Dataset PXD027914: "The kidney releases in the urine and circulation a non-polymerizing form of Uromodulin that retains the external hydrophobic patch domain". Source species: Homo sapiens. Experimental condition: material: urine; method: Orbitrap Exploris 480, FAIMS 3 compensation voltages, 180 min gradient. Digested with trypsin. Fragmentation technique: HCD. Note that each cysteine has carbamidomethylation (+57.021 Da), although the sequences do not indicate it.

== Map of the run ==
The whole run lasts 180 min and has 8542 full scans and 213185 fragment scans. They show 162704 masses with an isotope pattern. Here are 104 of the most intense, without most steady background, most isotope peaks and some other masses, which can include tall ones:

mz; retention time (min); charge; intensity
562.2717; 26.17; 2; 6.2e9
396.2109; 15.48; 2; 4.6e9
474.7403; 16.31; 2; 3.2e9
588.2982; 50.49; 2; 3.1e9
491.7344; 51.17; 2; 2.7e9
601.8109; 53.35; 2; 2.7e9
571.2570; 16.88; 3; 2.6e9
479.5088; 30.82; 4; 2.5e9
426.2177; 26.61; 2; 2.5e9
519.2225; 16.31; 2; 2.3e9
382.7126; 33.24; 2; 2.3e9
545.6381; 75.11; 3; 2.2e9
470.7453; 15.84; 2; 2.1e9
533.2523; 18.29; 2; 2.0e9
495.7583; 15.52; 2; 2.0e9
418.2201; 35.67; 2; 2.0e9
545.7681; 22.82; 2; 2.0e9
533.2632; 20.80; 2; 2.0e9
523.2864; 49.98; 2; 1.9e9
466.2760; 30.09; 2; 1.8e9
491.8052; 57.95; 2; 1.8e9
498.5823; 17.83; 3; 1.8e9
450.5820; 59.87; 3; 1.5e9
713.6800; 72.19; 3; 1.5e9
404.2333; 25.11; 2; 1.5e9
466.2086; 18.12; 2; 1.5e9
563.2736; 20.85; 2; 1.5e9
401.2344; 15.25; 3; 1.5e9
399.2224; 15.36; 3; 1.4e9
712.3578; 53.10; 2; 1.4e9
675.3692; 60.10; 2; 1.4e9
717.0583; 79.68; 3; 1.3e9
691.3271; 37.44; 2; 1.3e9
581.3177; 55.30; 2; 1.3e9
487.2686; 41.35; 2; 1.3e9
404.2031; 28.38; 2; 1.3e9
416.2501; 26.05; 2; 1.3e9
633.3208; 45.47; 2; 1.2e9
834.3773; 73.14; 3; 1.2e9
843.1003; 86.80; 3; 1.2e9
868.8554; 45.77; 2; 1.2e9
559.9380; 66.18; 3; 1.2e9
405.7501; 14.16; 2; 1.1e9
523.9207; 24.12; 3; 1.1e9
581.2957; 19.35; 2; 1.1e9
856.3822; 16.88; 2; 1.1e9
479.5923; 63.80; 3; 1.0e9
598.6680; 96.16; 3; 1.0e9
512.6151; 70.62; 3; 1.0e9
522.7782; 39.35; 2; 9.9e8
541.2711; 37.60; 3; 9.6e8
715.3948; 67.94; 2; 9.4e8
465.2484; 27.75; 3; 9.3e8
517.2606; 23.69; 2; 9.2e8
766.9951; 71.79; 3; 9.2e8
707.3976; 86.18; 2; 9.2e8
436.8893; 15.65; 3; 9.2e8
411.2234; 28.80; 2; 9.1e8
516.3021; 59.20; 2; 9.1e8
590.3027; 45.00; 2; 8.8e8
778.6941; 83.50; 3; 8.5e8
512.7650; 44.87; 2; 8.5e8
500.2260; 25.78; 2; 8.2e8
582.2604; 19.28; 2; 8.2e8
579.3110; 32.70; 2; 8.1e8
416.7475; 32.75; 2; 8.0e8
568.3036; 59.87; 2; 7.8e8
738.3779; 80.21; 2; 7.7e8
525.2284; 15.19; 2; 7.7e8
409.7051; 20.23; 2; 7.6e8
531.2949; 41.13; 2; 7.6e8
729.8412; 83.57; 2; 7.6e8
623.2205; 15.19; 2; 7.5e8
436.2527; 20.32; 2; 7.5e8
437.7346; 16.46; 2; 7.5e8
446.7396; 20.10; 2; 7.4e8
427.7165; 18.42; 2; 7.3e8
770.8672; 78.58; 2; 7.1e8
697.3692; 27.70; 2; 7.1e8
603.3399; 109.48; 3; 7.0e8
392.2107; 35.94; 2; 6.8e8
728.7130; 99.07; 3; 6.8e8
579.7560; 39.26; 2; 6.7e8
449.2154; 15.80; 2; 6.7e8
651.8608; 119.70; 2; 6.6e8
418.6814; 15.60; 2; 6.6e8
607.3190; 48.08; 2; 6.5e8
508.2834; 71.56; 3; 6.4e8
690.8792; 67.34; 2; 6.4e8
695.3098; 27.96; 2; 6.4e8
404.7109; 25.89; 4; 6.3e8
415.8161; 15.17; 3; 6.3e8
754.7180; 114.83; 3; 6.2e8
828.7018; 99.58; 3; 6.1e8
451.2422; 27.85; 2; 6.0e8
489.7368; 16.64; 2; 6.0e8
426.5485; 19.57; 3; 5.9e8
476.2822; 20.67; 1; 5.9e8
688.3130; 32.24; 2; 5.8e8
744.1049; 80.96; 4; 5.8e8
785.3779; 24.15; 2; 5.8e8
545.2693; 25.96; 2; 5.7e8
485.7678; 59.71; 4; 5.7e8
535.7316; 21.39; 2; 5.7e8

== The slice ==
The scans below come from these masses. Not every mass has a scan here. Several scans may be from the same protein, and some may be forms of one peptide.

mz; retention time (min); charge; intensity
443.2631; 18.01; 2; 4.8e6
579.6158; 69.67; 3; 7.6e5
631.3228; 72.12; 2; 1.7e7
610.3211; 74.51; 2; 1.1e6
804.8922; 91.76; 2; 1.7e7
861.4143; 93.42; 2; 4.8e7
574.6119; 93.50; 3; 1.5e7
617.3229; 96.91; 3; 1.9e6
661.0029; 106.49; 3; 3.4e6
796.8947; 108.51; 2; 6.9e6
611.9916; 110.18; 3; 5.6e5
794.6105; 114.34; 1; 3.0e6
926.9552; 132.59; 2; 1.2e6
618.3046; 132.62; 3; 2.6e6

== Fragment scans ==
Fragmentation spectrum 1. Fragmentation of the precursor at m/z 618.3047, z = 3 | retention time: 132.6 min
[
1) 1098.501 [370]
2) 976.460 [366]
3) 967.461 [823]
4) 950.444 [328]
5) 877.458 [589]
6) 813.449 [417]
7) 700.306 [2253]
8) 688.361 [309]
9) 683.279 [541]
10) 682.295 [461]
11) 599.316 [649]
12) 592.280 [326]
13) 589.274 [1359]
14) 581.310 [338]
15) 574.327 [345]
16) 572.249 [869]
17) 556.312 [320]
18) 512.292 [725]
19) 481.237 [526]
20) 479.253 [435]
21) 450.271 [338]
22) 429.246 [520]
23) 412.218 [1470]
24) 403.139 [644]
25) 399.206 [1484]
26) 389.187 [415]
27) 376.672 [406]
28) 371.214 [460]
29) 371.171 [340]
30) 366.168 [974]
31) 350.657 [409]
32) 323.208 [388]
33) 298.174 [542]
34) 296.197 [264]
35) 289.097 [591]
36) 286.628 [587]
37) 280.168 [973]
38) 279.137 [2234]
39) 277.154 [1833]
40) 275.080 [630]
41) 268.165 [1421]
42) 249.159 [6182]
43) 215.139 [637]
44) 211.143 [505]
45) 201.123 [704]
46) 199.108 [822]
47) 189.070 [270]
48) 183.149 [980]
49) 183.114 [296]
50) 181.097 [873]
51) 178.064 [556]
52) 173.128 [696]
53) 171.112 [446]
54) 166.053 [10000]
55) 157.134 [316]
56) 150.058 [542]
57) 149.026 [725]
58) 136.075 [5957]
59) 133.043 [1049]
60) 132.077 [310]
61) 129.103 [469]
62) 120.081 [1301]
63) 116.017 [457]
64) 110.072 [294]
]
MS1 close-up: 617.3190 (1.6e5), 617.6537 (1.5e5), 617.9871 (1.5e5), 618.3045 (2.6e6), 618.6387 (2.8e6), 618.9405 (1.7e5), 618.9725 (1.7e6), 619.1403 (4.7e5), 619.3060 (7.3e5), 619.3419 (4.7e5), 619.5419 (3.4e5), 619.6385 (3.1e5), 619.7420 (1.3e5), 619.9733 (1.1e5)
Ions assigned: 166.053 [y1+], 279.137 [y2+], 366.168 [y3+], 479.253 [y4+], 877.458 [y8+], 277.154 [b2+], 574.327 [b5+], 688.361 [b6+], 976.460 [b8+], 215.139 [y2-CH4SO+], 592.280 [y5-H2O+], 813.449 [y8-CH4SO+], 556.312 [b5-H2O+], 249.159 [a2+], 171.112 [int. LG], 173.128 [int. TV-CO], 181.097 [int. PT-H2O], 183.114 [int. TV-H2O], 183.149 [int. PL-CO], 189.070 [int. GM], 199.108 [int. PT], 201.123 [int. TV], 211.143 [int. PL], 268.165 [int. PLG], 275.080 [int. NC], 289.097 [int. CQ], 298.174 [int. PTV], 389.187 [int. GMIS], 399.206 [int. PLGM], 403.139 [int. NCQ], 412.218 [int. PTVN], 512.292 [int. PLGMI], 572.249 [int. PTVNC], 700.306 [int. PTVNCQ], 133.043 [imm. C(cam)], 136.075 [imm. Y]
Putative peptide: IYPTVNCQPLGMISLM[Oxidation] - 99%
Source protein: Kininogen-1 (KNG1, P01042)

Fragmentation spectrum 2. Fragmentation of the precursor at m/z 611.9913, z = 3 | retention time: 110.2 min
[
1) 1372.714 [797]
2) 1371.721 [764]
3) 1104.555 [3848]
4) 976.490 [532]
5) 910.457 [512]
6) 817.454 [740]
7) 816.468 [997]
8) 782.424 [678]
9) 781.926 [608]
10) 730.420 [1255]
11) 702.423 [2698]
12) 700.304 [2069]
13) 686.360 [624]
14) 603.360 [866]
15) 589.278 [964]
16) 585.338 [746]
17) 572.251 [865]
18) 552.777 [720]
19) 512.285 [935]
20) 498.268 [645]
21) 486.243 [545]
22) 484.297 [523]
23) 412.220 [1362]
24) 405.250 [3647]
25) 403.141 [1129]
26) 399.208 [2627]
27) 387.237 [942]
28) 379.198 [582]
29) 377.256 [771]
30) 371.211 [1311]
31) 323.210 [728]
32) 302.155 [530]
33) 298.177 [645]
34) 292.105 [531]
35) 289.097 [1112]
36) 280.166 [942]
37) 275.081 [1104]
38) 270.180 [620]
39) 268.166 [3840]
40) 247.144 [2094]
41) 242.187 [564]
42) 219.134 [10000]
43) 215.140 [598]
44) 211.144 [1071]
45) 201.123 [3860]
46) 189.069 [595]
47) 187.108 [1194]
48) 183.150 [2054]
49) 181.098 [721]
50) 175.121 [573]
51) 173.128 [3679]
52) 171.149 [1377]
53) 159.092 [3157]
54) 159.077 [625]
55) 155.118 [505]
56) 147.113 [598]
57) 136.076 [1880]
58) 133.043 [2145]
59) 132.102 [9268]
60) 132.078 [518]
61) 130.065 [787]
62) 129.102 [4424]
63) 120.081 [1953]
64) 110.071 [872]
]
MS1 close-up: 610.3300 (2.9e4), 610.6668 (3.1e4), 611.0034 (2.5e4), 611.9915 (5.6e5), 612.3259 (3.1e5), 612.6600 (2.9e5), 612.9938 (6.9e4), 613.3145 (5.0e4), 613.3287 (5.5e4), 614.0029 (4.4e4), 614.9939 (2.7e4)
Ions assigned: 132.102 [y1+], 219.134 [y2+], 730.420 [y7+], 242.187 [b2+], 405.250 [b3+], 603.360 [b5+], 702.423 [b6+], 816.468 [b7+], 976.490 [b8+], 1104.555 [b9+], 552.777 [b9++], 1371.721 [b12+], 686.360 [b12++], 201.123 [y2-H2O+], 387.237 [b3-H2O+], 484.297 [b4-H2O+], 585.338 [b5-H2O+], 377.256 [a3+], 183.150 [int. PL-CO], 189.069 [int. GM], 211.144 [int. PL], 268.166 [int. PLG], 275.081 [int. NC], 280.166 [int. PTV-H2O], 289.097 [int. CQ], 298.177 [int. PTV], 302.155 [int. LGM], 399.208 [int. PLGM], 403.141 [int. NCQ], 412.220 [int. PTVN], 572.251 [int. PTVNC], 133.043 [imm. C(cam)], 136.076 [imm. Y], 1372.714 [b12+ 13C]
Putative peptide: KIYPTVNCQPLGMISL - 99%
Source protein: Kininogen-1 (KNG1, P01042)

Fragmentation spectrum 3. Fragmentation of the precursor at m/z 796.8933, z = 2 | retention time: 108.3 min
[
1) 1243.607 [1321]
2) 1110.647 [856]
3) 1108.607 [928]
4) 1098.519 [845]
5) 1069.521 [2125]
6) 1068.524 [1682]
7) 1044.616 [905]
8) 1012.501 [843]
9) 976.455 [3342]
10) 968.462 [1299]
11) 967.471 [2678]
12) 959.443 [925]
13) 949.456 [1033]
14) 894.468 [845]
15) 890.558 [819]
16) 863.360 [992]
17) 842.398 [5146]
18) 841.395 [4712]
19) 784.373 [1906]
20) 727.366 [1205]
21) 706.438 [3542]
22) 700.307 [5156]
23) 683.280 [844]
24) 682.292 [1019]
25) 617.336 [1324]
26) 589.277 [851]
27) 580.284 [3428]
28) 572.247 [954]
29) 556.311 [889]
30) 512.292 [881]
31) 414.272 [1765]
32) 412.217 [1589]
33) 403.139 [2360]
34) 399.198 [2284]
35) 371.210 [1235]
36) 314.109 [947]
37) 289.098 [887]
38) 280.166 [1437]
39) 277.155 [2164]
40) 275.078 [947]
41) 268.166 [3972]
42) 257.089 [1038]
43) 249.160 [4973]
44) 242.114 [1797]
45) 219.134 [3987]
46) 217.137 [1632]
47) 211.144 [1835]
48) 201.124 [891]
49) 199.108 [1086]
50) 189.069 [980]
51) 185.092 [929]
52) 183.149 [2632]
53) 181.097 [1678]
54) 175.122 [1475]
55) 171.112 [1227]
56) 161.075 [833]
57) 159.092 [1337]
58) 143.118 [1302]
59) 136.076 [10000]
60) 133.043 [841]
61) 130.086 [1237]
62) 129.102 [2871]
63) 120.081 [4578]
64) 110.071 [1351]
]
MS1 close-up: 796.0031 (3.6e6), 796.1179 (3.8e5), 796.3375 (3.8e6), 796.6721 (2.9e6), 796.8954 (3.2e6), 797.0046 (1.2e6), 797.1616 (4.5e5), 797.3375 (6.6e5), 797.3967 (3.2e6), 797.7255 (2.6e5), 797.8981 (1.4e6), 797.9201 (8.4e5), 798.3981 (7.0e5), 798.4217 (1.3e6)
Compared with scan 1, this peptide measures about 260.12 Da lighter. Recurring here: scan 1's b2+ and b8+. Shifted by that mass: that scan's y4+ to 219.134 (y2+ here), y8+ to 617.336 (y6+ here).
Ions assigned: 219.134 [y2+], 617.336 [y6+], 277.155 [b2+], 976.455 [b8+], 1243.607 [b11+], 201.124 [y2-H2O+], 556.311 [b5-H2O+], 249.160 [a2+], 268.166 [int. PLG], 403.139 [int. NCQ], 412.217 [int. PTVN], 512.292 [int. PLGMI], 572.247 [int. PTVNC], 700.307 [int. PTVNCQ], 133.043 [imm. C(cam)], 136.076 [imm. Y]
Putative peptide: IYPTVNCQPLGMIS - 70%
Source protein: Kininogen-1 (KNG1, P01042), if the peptide is right

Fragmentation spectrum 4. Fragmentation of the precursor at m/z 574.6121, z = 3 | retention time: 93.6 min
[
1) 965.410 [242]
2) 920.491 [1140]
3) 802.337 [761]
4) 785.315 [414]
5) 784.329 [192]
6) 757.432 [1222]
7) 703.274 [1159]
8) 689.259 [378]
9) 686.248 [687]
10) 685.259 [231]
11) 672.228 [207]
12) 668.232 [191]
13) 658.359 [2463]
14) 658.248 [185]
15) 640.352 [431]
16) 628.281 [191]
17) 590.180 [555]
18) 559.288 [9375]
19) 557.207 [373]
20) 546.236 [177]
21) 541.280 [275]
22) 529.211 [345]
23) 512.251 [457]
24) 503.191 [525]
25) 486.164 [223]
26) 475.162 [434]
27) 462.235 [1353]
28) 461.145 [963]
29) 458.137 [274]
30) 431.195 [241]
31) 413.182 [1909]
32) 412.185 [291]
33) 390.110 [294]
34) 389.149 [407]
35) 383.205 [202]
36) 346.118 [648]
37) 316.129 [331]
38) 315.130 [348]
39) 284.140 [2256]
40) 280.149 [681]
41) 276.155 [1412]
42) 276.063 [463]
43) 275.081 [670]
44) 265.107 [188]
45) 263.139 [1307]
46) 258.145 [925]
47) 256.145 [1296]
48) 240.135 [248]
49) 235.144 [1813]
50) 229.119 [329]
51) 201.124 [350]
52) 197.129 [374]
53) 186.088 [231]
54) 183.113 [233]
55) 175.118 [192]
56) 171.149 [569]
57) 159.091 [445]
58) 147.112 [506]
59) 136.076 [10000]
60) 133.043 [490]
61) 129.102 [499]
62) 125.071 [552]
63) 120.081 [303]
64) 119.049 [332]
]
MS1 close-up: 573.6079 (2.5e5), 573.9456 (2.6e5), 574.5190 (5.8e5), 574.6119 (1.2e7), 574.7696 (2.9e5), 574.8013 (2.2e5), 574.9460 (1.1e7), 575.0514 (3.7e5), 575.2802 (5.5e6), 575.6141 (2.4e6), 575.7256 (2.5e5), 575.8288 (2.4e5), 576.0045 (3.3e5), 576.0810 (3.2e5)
Ions assigned: 147.112 [y1+], 276.155 [y2+], 462.235 [y3+], 559.288 [y4+], 280.149 [y4++], 658.359 [y5+], 757.432 [y6+], 920.491 [y7+], 229.119 [b2+], 389.149 [b3+], 503.191 [b4+], 703.274 [b6+], 802.337 [b7+], 965.410 [b8+], 129.102 [y1-H2O+], 258.145 [y2-H2O+], 541.280 [y4-H2O+], 640.352 [y5-H2O+], 486.164 [b4-NH3+], 557.207 [b5-NH3+], 685.259 [b6-H2O+], 686.248 [b6-NH3+], 784.329 [b7-H2O+], 785.315 [b7-NH3+], 201.124 [a2+], 186.088 [int. NA], 197.129 [int. VP], 235.144 [int. VY-CO], 256.145 [int. PW-CO], 263.139 [int. VY], 275.081 [int. CN], 284.140 [int. PW], 315.130 [int. NAE], 316.129 [int. WE], 346.118 [int. CNA], 390.110 [int. DCN], 413.182 [int. PWE], 461.145 [int. DCNA], 475.162 [int. CNAE], 512.251 [int. VPWE], 133.043 [imm. C(cam)], 136.076 [imm. Y], 159.091 [imm. W]
Putative peptide: LDCNAEVYVVPWEK - 99%
Source protein: Kininogen-1 (KNG1, P01042)

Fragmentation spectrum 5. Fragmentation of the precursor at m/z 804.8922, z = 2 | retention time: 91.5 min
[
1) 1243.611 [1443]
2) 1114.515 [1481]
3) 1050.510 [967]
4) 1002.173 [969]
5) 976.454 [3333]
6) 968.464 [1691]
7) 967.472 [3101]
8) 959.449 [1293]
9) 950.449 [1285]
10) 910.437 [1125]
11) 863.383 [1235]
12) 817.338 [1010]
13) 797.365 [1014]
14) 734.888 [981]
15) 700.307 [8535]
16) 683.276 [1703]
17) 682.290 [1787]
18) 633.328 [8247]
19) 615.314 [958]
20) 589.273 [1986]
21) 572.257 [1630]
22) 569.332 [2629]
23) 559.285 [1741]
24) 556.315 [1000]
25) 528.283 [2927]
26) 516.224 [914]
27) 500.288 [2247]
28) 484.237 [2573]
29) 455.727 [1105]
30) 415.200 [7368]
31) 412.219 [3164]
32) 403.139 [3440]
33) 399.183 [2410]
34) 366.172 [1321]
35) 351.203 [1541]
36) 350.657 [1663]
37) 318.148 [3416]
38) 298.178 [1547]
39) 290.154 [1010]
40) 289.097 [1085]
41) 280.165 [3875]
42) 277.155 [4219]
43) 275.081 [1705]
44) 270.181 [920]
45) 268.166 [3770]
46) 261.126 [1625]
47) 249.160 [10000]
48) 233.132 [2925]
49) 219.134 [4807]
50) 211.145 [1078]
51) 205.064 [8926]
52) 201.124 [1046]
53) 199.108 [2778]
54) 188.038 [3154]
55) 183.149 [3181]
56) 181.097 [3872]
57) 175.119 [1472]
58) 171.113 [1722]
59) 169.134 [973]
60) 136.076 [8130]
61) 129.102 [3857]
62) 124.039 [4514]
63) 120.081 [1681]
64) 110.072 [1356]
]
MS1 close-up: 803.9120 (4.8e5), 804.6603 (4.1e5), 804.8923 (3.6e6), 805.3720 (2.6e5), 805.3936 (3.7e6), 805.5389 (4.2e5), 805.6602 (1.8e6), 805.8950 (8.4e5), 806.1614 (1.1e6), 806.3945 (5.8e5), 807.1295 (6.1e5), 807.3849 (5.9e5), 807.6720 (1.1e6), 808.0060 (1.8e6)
Compared with scan 1, this peptide measures about 244.12 Da lighter. Shared peaks include that scan's b2+ and b8+. Moved by the same mass: scan 1's y8+ to 633.328 (y6+ here).
Ions assigned: 219.134 [y2+], 366.172 [y3+], 633.328 [y6+], 277.155 [b2+], 976.454 [b8+], 1243.611 [b11+], 201.124 [y2-H2O+], 569.332 [y6-CH4SO+], 615.314 [y6-H2O+], 556.315 [b5-H2O+], 249.160 [a2+], 268.166 [int. PLG], 280.165 [int. PTV-H2O], 298.178 [int. PTV], 318.148 [int. LGM[Oxidation]], 403.139 [int. NCQ], 412.219 [int. PTVN], 415.200 [int. PLGM[Oxidation]], 528.283 [int. PLGM[Oxidation]I], 700.307 [int. PTVNCQ], 136.076 [imm. Y]
Putative peptide: IYPTVNCQPLGM[Oxidation]IS - 65%
Source protein: Kininogen-1 (KNG1, P01042), if the peptide is right

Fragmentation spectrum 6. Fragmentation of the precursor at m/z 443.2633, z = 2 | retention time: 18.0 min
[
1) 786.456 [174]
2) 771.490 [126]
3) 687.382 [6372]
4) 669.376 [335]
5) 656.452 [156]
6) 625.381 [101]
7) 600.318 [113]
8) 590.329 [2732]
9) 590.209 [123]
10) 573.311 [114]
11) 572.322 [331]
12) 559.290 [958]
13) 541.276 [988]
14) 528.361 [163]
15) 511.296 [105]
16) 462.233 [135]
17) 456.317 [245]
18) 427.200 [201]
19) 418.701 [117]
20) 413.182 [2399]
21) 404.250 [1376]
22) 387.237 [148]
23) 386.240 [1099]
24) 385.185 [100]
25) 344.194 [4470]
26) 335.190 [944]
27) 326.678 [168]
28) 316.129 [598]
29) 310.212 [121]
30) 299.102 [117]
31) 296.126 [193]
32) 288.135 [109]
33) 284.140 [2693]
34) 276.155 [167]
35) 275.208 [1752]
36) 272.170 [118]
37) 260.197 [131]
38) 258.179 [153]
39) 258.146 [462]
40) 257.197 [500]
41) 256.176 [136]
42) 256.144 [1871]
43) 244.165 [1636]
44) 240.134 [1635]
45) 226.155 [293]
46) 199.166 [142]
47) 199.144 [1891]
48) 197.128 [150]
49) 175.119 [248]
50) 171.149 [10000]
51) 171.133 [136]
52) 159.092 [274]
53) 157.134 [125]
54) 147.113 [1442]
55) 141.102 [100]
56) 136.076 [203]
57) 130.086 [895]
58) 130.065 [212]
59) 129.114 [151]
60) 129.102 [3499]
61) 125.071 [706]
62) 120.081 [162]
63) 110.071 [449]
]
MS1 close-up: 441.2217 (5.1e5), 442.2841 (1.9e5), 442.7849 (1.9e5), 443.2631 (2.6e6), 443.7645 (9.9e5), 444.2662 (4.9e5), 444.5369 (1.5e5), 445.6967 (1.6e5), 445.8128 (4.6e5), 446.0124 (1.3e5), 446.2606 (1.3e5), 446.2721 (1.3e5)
Ions assigned: 147.113 [y1+], 275.208 [y2+], 404.250 [y3+], 590.329 [y4+], 687.382 [y5+], 344.194 [y5++], 786.456 [y6+], 199.144 [b2+], 129.102 [y1-H2O+], 130.086 [y1-NH3+], 257.197 [y2-H2O+], 258.179 [y2-NH3+], 386.240 [y3-H2O+], 572.322 [y4-H2O+], 669.376 [y5-H2O+], 335.190 [y5-H2O++], 171.149 [a2+], 197.128 [int. VP], 240.134 [int. EK-H2O], 256.144 [int. PW-CO], 258.146 [int. EK], 284.140 [int. PW], 288.135 [int. WE-CO], 316.129 [int. WE], 413.182 [int. PWE], 541.276 [int. PWEK], 159.092 [imm. W]
Putative peptide: VVPWEKK - 99%
Source protein: Kininogen-1 (KNG1, P01042)

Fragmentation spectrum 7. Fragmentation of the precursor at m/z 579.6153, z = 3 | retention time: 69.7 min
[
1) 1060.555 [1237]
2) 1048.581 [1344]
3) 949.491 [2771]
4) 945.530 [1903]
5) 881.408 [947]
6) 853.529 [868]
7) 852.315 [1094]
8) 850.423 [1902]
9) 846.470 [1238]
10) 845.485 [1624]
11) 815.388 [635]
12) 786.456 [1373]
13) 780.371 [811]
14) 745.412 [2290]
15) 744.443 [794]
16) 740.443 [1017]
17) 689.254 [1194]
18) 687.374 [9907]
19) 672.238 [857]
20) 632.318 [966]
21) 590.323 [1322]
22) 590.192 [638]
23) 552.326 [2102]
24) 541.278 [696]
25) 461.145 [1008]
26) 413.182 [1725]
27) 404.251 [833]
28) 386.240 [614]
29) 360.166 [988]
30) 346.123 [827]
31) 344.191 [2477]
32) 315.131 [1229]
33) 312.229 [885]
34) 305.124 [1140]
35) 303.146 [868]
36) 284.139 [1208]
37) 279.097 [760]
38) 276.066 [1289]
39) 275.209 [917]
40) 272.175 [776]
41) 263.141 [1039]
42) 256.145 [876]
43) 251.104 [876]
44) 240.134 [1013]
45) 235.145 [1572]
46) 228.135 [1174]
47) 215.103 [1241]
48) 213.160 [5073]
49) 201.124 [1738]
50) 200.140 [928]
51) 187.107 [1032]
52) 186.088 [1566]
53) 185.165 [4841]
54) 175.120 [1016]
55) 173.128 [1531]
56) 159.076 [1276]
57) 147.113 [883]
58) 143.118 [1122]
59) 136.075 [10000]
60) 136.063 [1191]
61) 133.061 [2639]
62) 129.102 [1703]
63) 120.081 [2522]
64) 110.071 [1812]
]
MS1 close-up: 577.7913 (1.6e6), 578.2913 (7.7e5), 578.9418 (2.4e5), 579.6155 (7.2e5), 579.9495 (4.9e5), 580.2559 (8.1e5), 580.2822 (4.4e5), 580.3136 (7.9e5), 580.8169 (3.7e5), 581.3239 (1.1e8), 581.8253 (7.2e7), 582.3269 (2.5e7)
Against scan 6, the neutral mass is about 851.31 Da heavier. Shared peaks include scan 6's y1+, y2+, y3+, y4+, y5+, y5++ and y6+.
Ions assigned: 147.113 [y1+], 275.209 [y2+], 404.251 [y3+], 590.323 [y4+], 687.374 [y5+], 344.191 [y5++], 786.456 [y6+], 1048.581 [y8+], 276.066 [b2+], 461.145 [b4+], 590.192 [b5+], 689.254 [b6+], 852.315 [b7+], 129.102 [y1-H2O+], 386.240 [y3-H2O+], 672.238 [b6-NH3+], 315.131 [int. NAE], 413.182 [int. PWE], 541.278 [int. PWEK], 136.075 [imm. Y]
Putative peptide: DCNAEVYVVPWEKK - 99%
Source protein: Kininogen-1 (KNG1, P01042)

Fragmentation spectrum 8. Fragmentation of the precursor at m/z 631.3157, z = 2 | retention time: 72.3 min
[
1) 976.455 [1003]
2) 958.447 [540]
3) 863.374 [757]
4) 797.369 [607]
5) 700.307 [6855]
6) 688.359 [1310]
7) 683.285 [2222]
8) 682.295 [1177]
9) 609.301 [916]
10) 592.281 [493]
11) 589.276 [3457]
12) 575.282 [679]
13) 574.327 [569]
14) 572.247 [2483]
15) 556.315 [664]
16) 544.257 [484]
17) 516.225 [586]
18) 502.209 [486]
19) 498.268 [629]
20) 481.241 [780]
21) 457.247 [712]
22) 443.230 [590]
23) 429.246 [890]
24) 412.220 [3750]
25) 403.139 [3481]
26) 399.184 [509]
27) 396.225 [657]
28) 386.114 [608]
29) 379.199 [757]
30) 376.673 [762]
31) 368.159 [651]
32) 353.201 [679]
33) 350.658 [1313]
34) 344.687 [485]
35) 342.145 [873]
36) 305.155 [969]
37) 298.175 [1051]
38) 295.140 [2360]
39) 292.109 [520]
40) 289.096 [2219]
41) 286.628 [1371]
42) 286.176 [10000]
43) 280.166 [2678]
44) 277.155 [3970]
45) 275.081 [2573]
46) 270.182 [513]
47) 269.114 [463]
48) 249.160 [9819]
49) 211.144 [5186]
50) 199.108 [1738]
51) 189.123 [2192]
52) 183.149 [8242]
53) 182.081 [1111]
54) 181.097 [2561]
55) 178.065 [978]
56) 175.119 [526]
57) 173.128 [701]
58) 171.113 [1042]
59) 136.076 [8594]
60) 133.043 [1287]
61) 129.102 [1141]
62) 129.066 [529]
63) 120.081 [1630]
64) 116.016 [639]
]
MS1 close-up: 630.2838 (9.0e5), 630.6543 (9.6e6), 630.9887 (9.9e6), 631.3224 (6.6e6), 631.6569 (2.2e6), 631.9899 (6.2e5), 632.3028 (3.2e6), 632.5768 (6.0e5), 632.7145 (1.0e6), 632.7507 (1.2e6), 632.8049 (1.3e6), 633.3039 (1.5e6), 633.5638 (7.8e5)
Compared with scan 1, this peptide measures about 591.28 Da lighter. Shared peaks include that scan's b2+, b5+, b6+ and b8+. Moved by the same mass: that scan's y8+ to 286.176 (y3+ here).
Ions assigned: 189.123 [y2+], 286.176 [y3+], 277.155 [b2+], 574.327 [b5+], 688.359 [b6+], 976.455 [b8+], 171.113 [y2-H2O+], 396.225 [y4-H2O+], 457.247 [b4-H2O+], 556.315 [b5-H2O+], 958.447 [b8-H2O+], 249.160 [a2+], 280.166 [int. PTV-H2O], 298.175 [int. PTV], 403.139 [int. NCQ], 412.220 [int. PTVN], 502.209 [int. VNCQ], 572.247 [int. PTVNC], 700.307 [int. PTVNCQ], 133.043 [imm. C(cam)], 136.076 [imm. Y]
Putative peptide: IYPTVNCQPLG - 99%
Source protein: Kininogen-1 (KNG1, P01042)

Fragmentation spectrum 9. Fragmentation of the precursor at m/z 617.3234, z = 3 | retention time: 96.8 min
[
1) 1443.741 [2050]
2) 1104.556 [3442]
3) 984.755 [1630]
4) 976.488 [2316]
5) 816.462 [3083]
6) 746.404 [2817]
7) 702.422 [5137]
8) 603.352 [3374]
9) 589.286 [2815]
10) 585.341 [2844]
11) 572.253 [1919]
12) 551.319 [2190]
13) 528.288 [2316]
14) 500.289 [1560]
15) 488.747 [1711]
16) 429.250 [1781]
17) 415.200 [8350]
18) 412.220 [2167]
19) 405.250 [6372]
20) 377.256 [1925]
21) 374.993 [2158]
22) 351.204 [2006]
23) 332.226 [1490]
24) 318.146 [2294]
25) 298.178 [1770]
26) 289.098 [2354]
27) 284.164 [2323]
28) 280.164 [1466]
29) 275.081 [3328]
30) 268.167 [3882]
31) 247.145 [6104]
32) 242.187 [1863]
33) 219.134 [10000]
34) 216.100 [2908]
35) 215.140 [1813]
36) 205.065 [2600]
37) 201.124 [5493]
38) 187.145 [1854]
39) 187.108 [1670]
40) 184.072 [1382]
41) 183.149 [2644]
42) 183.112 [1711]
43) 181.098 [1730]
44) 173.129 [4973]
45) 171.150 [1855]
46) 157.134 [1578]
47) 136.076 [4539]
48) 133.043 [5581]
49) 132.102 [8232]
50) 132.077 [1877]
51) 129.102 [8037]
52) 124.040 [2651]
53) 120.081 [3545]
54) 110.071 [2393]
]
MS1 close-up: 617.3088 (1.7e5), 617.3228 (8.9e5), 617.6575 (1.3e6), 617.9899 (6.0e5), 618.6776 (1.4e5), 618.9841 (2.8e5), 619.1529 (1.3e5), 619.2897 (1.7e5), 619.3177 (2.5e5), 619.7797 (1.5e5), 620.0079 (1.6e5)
Against scan 2, the neutral mass is about 16.00 Da heavier. Shared peaks include scan 2's b3+, b5+, b6+, b7+, b8+, b9+, y1+ and y2+. Moved by the same mass: that scan's y7+ to 746.404.
Ions assigned: 132.102 [y1+], 219.134 [y2+], 746.404 [y7+], 242.187 [b2+], 405.250 [b3+], 603.352 [b5+], 702.422 [b6+], 816.462 [b7+], 976.488 [b8+], 488.747 [b8++], 1104.556 [b9+], 201.124 [y2-H2O+], 585.341 [b5-H2O+], 377.256 [a3+], 268.167 [int. PLG], 280.164 [int. PTV-H2O], 298.178 [int. PTV], 318.146 [int. LGM[Oxidation]], 412.220 [int. PTVN], 415.200 [int. PLGM[Oxidation]], 528.288 [int. PLGM[Oxidation]I], 572.253 [int. PTVNC], 133.043 [imm. C(cam)], 136.076 [imm. Y]
Putative peptide: KIYPTVNCQPLGM[Oxidation]ISL - 85%; KIYPTVNCQP[Oxidation]LGMISL - 15%
The fragments leave the site open.
Source protein: Kininogen-1 (KNG1, P01042)

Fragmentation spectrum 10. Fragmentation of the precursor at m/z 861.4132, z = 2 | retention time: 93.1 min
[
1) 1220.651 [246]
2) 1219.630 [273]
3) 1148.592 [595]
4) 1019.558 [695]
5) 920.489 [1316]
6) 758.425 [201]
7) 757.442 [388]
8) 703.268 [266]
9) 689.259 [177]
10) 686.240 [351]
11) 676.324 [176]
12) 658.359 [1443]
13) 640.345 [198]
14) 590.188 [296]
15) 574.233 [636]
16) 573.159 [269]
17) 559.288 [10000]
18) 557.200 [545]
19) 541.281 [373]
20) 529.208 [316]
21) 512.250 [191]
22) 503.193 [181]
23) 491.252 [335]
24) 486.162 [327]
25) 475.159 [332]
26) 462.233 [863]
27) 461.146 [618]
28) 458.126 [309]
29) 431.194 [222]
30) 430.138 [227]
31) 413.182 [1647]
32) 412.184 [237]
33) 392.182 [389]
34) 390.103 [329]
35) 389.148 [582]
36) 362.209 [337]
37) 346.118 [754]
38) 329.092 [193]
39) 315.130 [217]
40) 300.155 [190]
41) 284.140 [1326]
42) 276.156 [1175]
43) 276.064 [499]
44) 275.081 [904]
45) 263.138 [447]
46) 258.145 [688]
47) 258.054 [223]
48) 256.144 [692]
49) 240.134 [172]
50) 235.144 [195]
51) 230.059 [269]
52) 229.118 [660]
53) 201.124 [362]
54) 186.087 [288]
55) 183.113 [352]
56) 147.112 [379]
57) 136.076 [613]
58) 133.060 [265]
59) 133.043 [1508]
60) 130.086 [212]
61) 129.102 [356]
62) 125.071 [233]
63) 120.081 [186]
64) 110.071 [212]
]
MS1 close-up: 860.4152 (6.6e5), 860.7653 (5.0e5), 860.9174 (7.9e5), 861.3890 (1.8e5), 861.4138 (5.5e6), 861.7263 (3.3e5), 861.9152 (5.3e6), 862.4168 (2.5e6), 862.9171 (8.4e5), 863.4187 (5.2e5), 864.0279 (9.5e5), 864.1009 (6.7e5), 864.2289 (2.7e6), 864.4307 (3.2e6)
Same neutral mass as scan 4, in a different charge state. The peaks in common include that scan's b4+, b6+, y1+, y2+, y3+, y4+, y5+ and y7+.
Ions assigned: 147.112 [y1+], 276.156 [y2+], 462.233 [y3+], 559.288 [y4+], 658.359 [y5+], 920.489 [y7+], 1019.558 [y8+], 1148.592 [y9+], 1219.630 [y10+], 229.118 [b2+], 389.148 [b3+], 503.193 [b4+], 574.233 [b5+], 703.268 [b6+], 129.102 [y1-H2O+], 130.086 [y1-NH3+], 258.145 [y2-H2O+], 541.281 [y4-H2O+], 640.345 [y5-H2O+], 486.162 [b4-NH3+], 557.200 [b5-NH3+], 686.240 [b6-NH3+], 201.124 [a2+], 186.087 [int. NA], 235.144 [int. VY-CO], 256.144 [int. PW-CO], 263.138 [int. VY], 275.081 [int. CN], 276.064 [int. DC], 284.140 [int. PW], 300.155 [int. AEV], 315.130 [int. NAE], 346.118 [int. CNA], 362.209 [int. VYV], 392.182 [int. EVY], 413.182 [int. PWE], 461.146 [int. DCNA], 475.159 [int. CNAE], 491.252 [int. EVYV], 512.250 [int. VPWE], 133.043 [imm. C(cam)], 136.076 [imm. Y]
Putative peptide: LDCNAEVYVVPWEK - 99%
Source protein: Kininogen-1 (KNG1, P01042)

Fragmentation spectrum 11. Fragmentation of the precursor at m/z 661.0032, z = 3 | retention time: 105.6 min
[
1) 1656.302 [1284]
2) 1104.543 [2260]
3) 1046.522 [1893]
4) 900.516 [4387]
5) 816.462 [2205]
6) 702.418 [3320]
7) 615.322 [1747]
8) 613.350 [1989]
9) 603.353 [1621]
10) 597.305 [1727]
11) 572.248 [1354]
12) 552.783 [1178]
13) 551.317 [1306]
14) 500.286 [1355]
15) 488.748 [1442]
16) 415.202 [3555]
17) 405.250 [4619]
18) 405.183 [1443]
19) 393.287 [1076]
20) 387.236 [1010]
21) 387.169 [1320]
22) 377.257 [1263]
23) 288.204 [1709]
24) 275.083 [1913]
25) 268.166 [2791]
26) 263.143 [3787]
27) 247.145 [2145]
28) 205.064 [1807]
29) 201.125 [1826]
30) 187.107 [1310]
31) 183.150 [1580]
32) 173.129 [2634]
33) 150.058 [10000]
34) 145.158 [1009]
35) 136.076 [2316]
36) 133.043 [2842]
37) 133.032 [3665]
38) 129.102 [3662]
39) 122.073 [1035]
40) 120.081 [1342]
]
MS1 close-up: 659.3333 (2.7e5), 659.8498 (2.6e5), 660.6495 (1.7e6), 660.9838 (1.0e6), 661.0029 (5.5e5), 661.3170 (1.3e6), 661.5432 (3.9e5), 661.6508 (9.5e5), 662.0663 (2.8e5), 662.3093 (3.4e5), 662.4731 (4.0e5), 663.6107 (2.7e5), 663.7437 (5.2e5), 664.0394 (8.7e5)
Relative to scan 1, this peptide measures about 128.10 Da heavier. Moved by the same mass: scan 1's b2+ to 405.250 (b3+ here), b5+ to 702.418 (b6+ here), b6+ to 816.462 (b7+ here), b8+ to 1104.543 (b9+ here).
Ions assigned: 150.058 [y1+], 263.143 [y2+], 405.250 [b3+], 603.353 [b5+], 702.418 [b6+], 816.462 [b7+], 488.748 [b8++], 1104.543 [b9+], 552.783 [b9++], 387.236 [b3-H2O+], 377.257 [a3+], 268.166 [int. PLG], 405.183 [int. GM[Oxidation]IS], 415.202 [int. PLGM[Oxidation]], 572.248 [int. PTVNC], 615.322 [int. PLGM[Oxidation]IS], 133.043 [imm. C(cam)], 136.076 [imm. Y]
Putative peptide: KIYPTVNCQPLGM[Oxidation]ISLM - 90%; KIYPTVNCQP[Oxidation]LGMISLM - 10%
The fragments leave the site open.
Source protein: Kininogen-1 (KNG1, P01042)

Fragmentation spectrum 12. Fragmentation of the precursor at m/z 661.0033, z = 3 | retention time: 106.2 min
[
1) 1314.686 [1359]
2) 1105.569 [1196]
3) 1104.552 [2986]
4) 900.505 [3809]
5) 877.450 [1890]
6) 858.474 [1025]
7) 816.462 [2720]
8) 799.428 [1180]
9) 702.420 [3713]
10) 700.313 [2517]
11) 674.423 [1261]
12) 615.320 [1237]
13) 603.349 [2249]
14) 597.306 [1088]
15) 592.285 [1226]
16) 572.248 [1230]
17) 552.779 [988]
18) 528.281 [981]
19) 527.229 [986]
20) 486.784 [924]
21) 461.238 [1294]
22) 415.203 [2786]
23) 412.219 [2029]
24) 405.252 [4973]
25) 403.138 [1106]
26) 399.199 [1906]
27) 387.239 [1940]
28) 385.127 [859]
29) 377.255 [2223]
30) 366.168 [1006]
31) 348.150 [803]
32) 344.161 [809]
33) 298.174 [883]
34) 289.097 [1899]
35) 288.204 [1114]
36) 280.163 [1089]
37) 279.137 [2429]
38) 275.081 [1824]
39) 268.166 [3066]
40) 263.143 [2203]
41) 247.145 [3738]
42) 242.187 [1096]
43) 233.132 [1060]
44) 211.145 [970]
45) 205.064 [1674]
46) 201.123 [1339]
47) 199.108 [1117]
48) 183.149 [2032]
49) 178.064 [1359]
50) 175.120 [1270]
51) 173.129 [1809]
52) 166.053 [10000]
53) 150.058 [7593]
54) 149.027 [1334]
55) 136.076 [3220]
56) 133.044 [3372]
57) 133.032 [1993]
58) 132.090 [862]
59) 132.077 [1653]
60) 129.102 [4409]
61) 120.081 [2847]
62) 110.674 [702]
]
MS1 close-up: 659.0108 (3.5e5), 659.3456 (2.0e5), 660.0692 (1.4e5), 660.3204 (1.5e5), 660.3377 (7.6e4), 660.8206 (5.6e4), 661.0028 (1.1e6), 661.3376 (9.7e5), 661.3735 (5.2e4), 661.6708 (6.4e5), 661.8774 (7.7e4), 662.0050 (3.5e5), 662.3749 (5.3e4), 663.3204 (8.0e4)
Same precursor as scan 11. A modification may sit on another residue here, which would move the fragments between the two sites. The peaks in common include scan 11's b3+, b5+, b6+, b7+, b9+ and b9++.
Ions assigned: 166.053 [y1+], 279.137 [y2+], 366.168 [y3+], 877.450 [y8+], 242.187 [b2+], 405.252 [b3+], 603.349 [b5+], 702.420 [b6+], 816.462 [b7+], 1104.552 [b9+], 552.779 [b9++], 1314.686 [b11+], 461.238 [y4-H2O+], 592.285 [y5-H2O+], 387.239 [b3-H2O+], 799.428 [b7-NH3+], 377.255 [a3+], 674.423 [a6+], 268.166 [int. PLG], 280.163 [int. PTV-H2O], 298.174 [int. PTV], 403.138 [int. NCQ], 412.219 [int. PTVN], 572.248 [int. PTVNC], 700.313 [int. PTVNCQ], 133.044 [imm. C(cam)], 136.076 [imm. Y]
Putative peptide: KIYPTVNCQPLGMISLM[Oxidation] - 70%; KIYPTVNCQPLGM[Oxidation]ISLM - 25%
The fragments leave the site open.
Source protein: Kininogen-1 (KNG1, P01042)

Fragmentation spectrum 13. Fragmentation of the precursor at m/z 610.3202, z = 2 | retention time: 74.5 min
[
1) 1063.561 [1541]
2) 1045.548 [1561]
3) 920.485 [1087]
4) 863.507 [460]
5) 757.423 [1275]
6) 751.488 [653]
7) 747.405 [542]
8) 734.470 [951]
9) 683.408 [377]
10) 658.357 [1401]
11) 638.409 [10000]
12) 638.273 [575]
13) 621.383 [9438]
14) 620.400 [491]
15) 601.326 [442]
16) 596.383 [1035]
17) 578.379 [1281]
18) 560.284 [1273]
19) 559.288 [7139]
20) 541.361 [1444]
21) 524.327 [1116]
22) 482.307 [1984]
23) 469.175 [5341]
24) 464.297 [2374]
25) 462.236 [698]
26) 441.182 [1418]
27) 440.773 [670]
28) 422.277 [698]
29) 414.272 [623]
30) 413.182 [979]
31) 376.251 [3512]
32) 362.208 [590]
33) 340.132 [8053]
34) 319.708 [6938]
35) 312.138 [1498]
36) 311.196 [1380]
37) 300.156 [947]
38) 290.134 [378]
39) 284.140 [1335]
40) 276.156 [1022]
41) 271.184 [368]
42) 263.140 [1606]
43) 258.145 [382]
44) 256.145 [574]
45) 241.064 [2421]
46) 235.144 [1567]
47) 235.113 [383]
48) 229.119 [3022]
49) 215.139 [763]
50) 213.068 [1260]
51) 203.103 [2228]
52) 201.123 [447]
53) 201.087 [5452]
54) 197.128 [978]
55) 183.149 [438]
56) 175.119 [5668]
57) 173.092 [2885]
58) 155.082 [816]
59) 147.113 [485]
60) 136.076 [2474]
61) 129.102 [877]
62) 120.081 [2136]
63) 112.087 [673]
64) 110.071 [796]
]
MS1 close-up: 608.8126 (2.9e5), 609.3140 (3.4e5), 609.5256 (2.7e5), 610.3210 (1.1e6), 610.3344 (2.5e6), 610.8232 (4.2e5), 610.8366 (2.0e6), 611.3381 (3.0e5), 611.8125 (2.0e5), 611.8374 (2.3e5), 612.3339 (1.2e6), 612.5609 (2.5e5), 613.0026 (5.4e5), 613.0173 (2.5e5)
Against scan 10, this peptide measures about 502.19 Da lighter. Recurring here: scan 10's y1+, y2+, y3+, y4+, y5+ and y7+. Shifted by that mass: scan 10's b6+ to 201.087 (b2+ here).
Ions assigned: 147.113 [y1+], 276.156 [y2+], 462.236 [y3+], 559.288 [y4+], 658.357 [y5+], 757.423 [y6+], 920.485 [y7+], 201.087 [b2+], 300.156 [b3+], 129.102 [y1-H2O+], 258.145 [y2-H2O+], 173.092 [a2+], 362.208 [int. VYV], 413.182 [int. PWE], 136.076 [imm. Y]
Putative peptide: AEVYVVPWEK - 99%
Source protein: Kininogen-1 (KNG1, P01042)

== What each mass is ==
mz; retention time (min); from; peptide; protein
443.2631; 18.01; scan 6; VVPWEKK; KNG1
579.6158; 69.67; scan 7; DCNAEVYVVPWEKK; KNG1
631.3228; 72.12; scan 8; IYPTVNCQPLG; KNG1
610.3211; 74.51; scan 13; AEVYVVPWEK; KNG1
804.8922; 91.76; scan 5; IYPTVNCQPLGM[Oxidation]IS (uncertain); KNG1, if the peptide is right
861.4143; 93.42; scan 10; LDCNAEVYVVPWEK; KNG1
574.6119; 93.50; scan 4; LDCNAEVYVVPWEK; KNG1
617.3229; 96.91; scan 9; KIYPTVNCQPLGM[Oxidation]ISL (site uncertain); KNG1
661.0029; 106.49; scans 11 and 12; KIYPTVNCQPLGM[Oxidation]ISLM (site uncertain); KNG1
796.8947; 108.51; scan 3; IYPTVNCQPLGMIS (uncertain); KNG1, if the peptide is right
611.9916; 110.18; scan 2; KIYPTVNCQPLGMISL; KNG1
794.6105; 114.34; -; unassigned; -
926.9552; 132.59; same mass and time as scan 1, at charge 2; IYPTVNCQPLGMISLM[Oxidation]; KNG1
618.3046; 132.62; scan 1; IYPTVNCQPLGMISLM[Oxidation]; KNG1

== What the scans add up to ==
- Scans 1, 2, 4, 6, 7, 8, 9, 10, 11, 12 and 13: 8 peptides of Kininogen-1 (KNG1, P01042). These scans cover residues 349-379 of its 644 residues. Scans 3 and 5 may belong here too.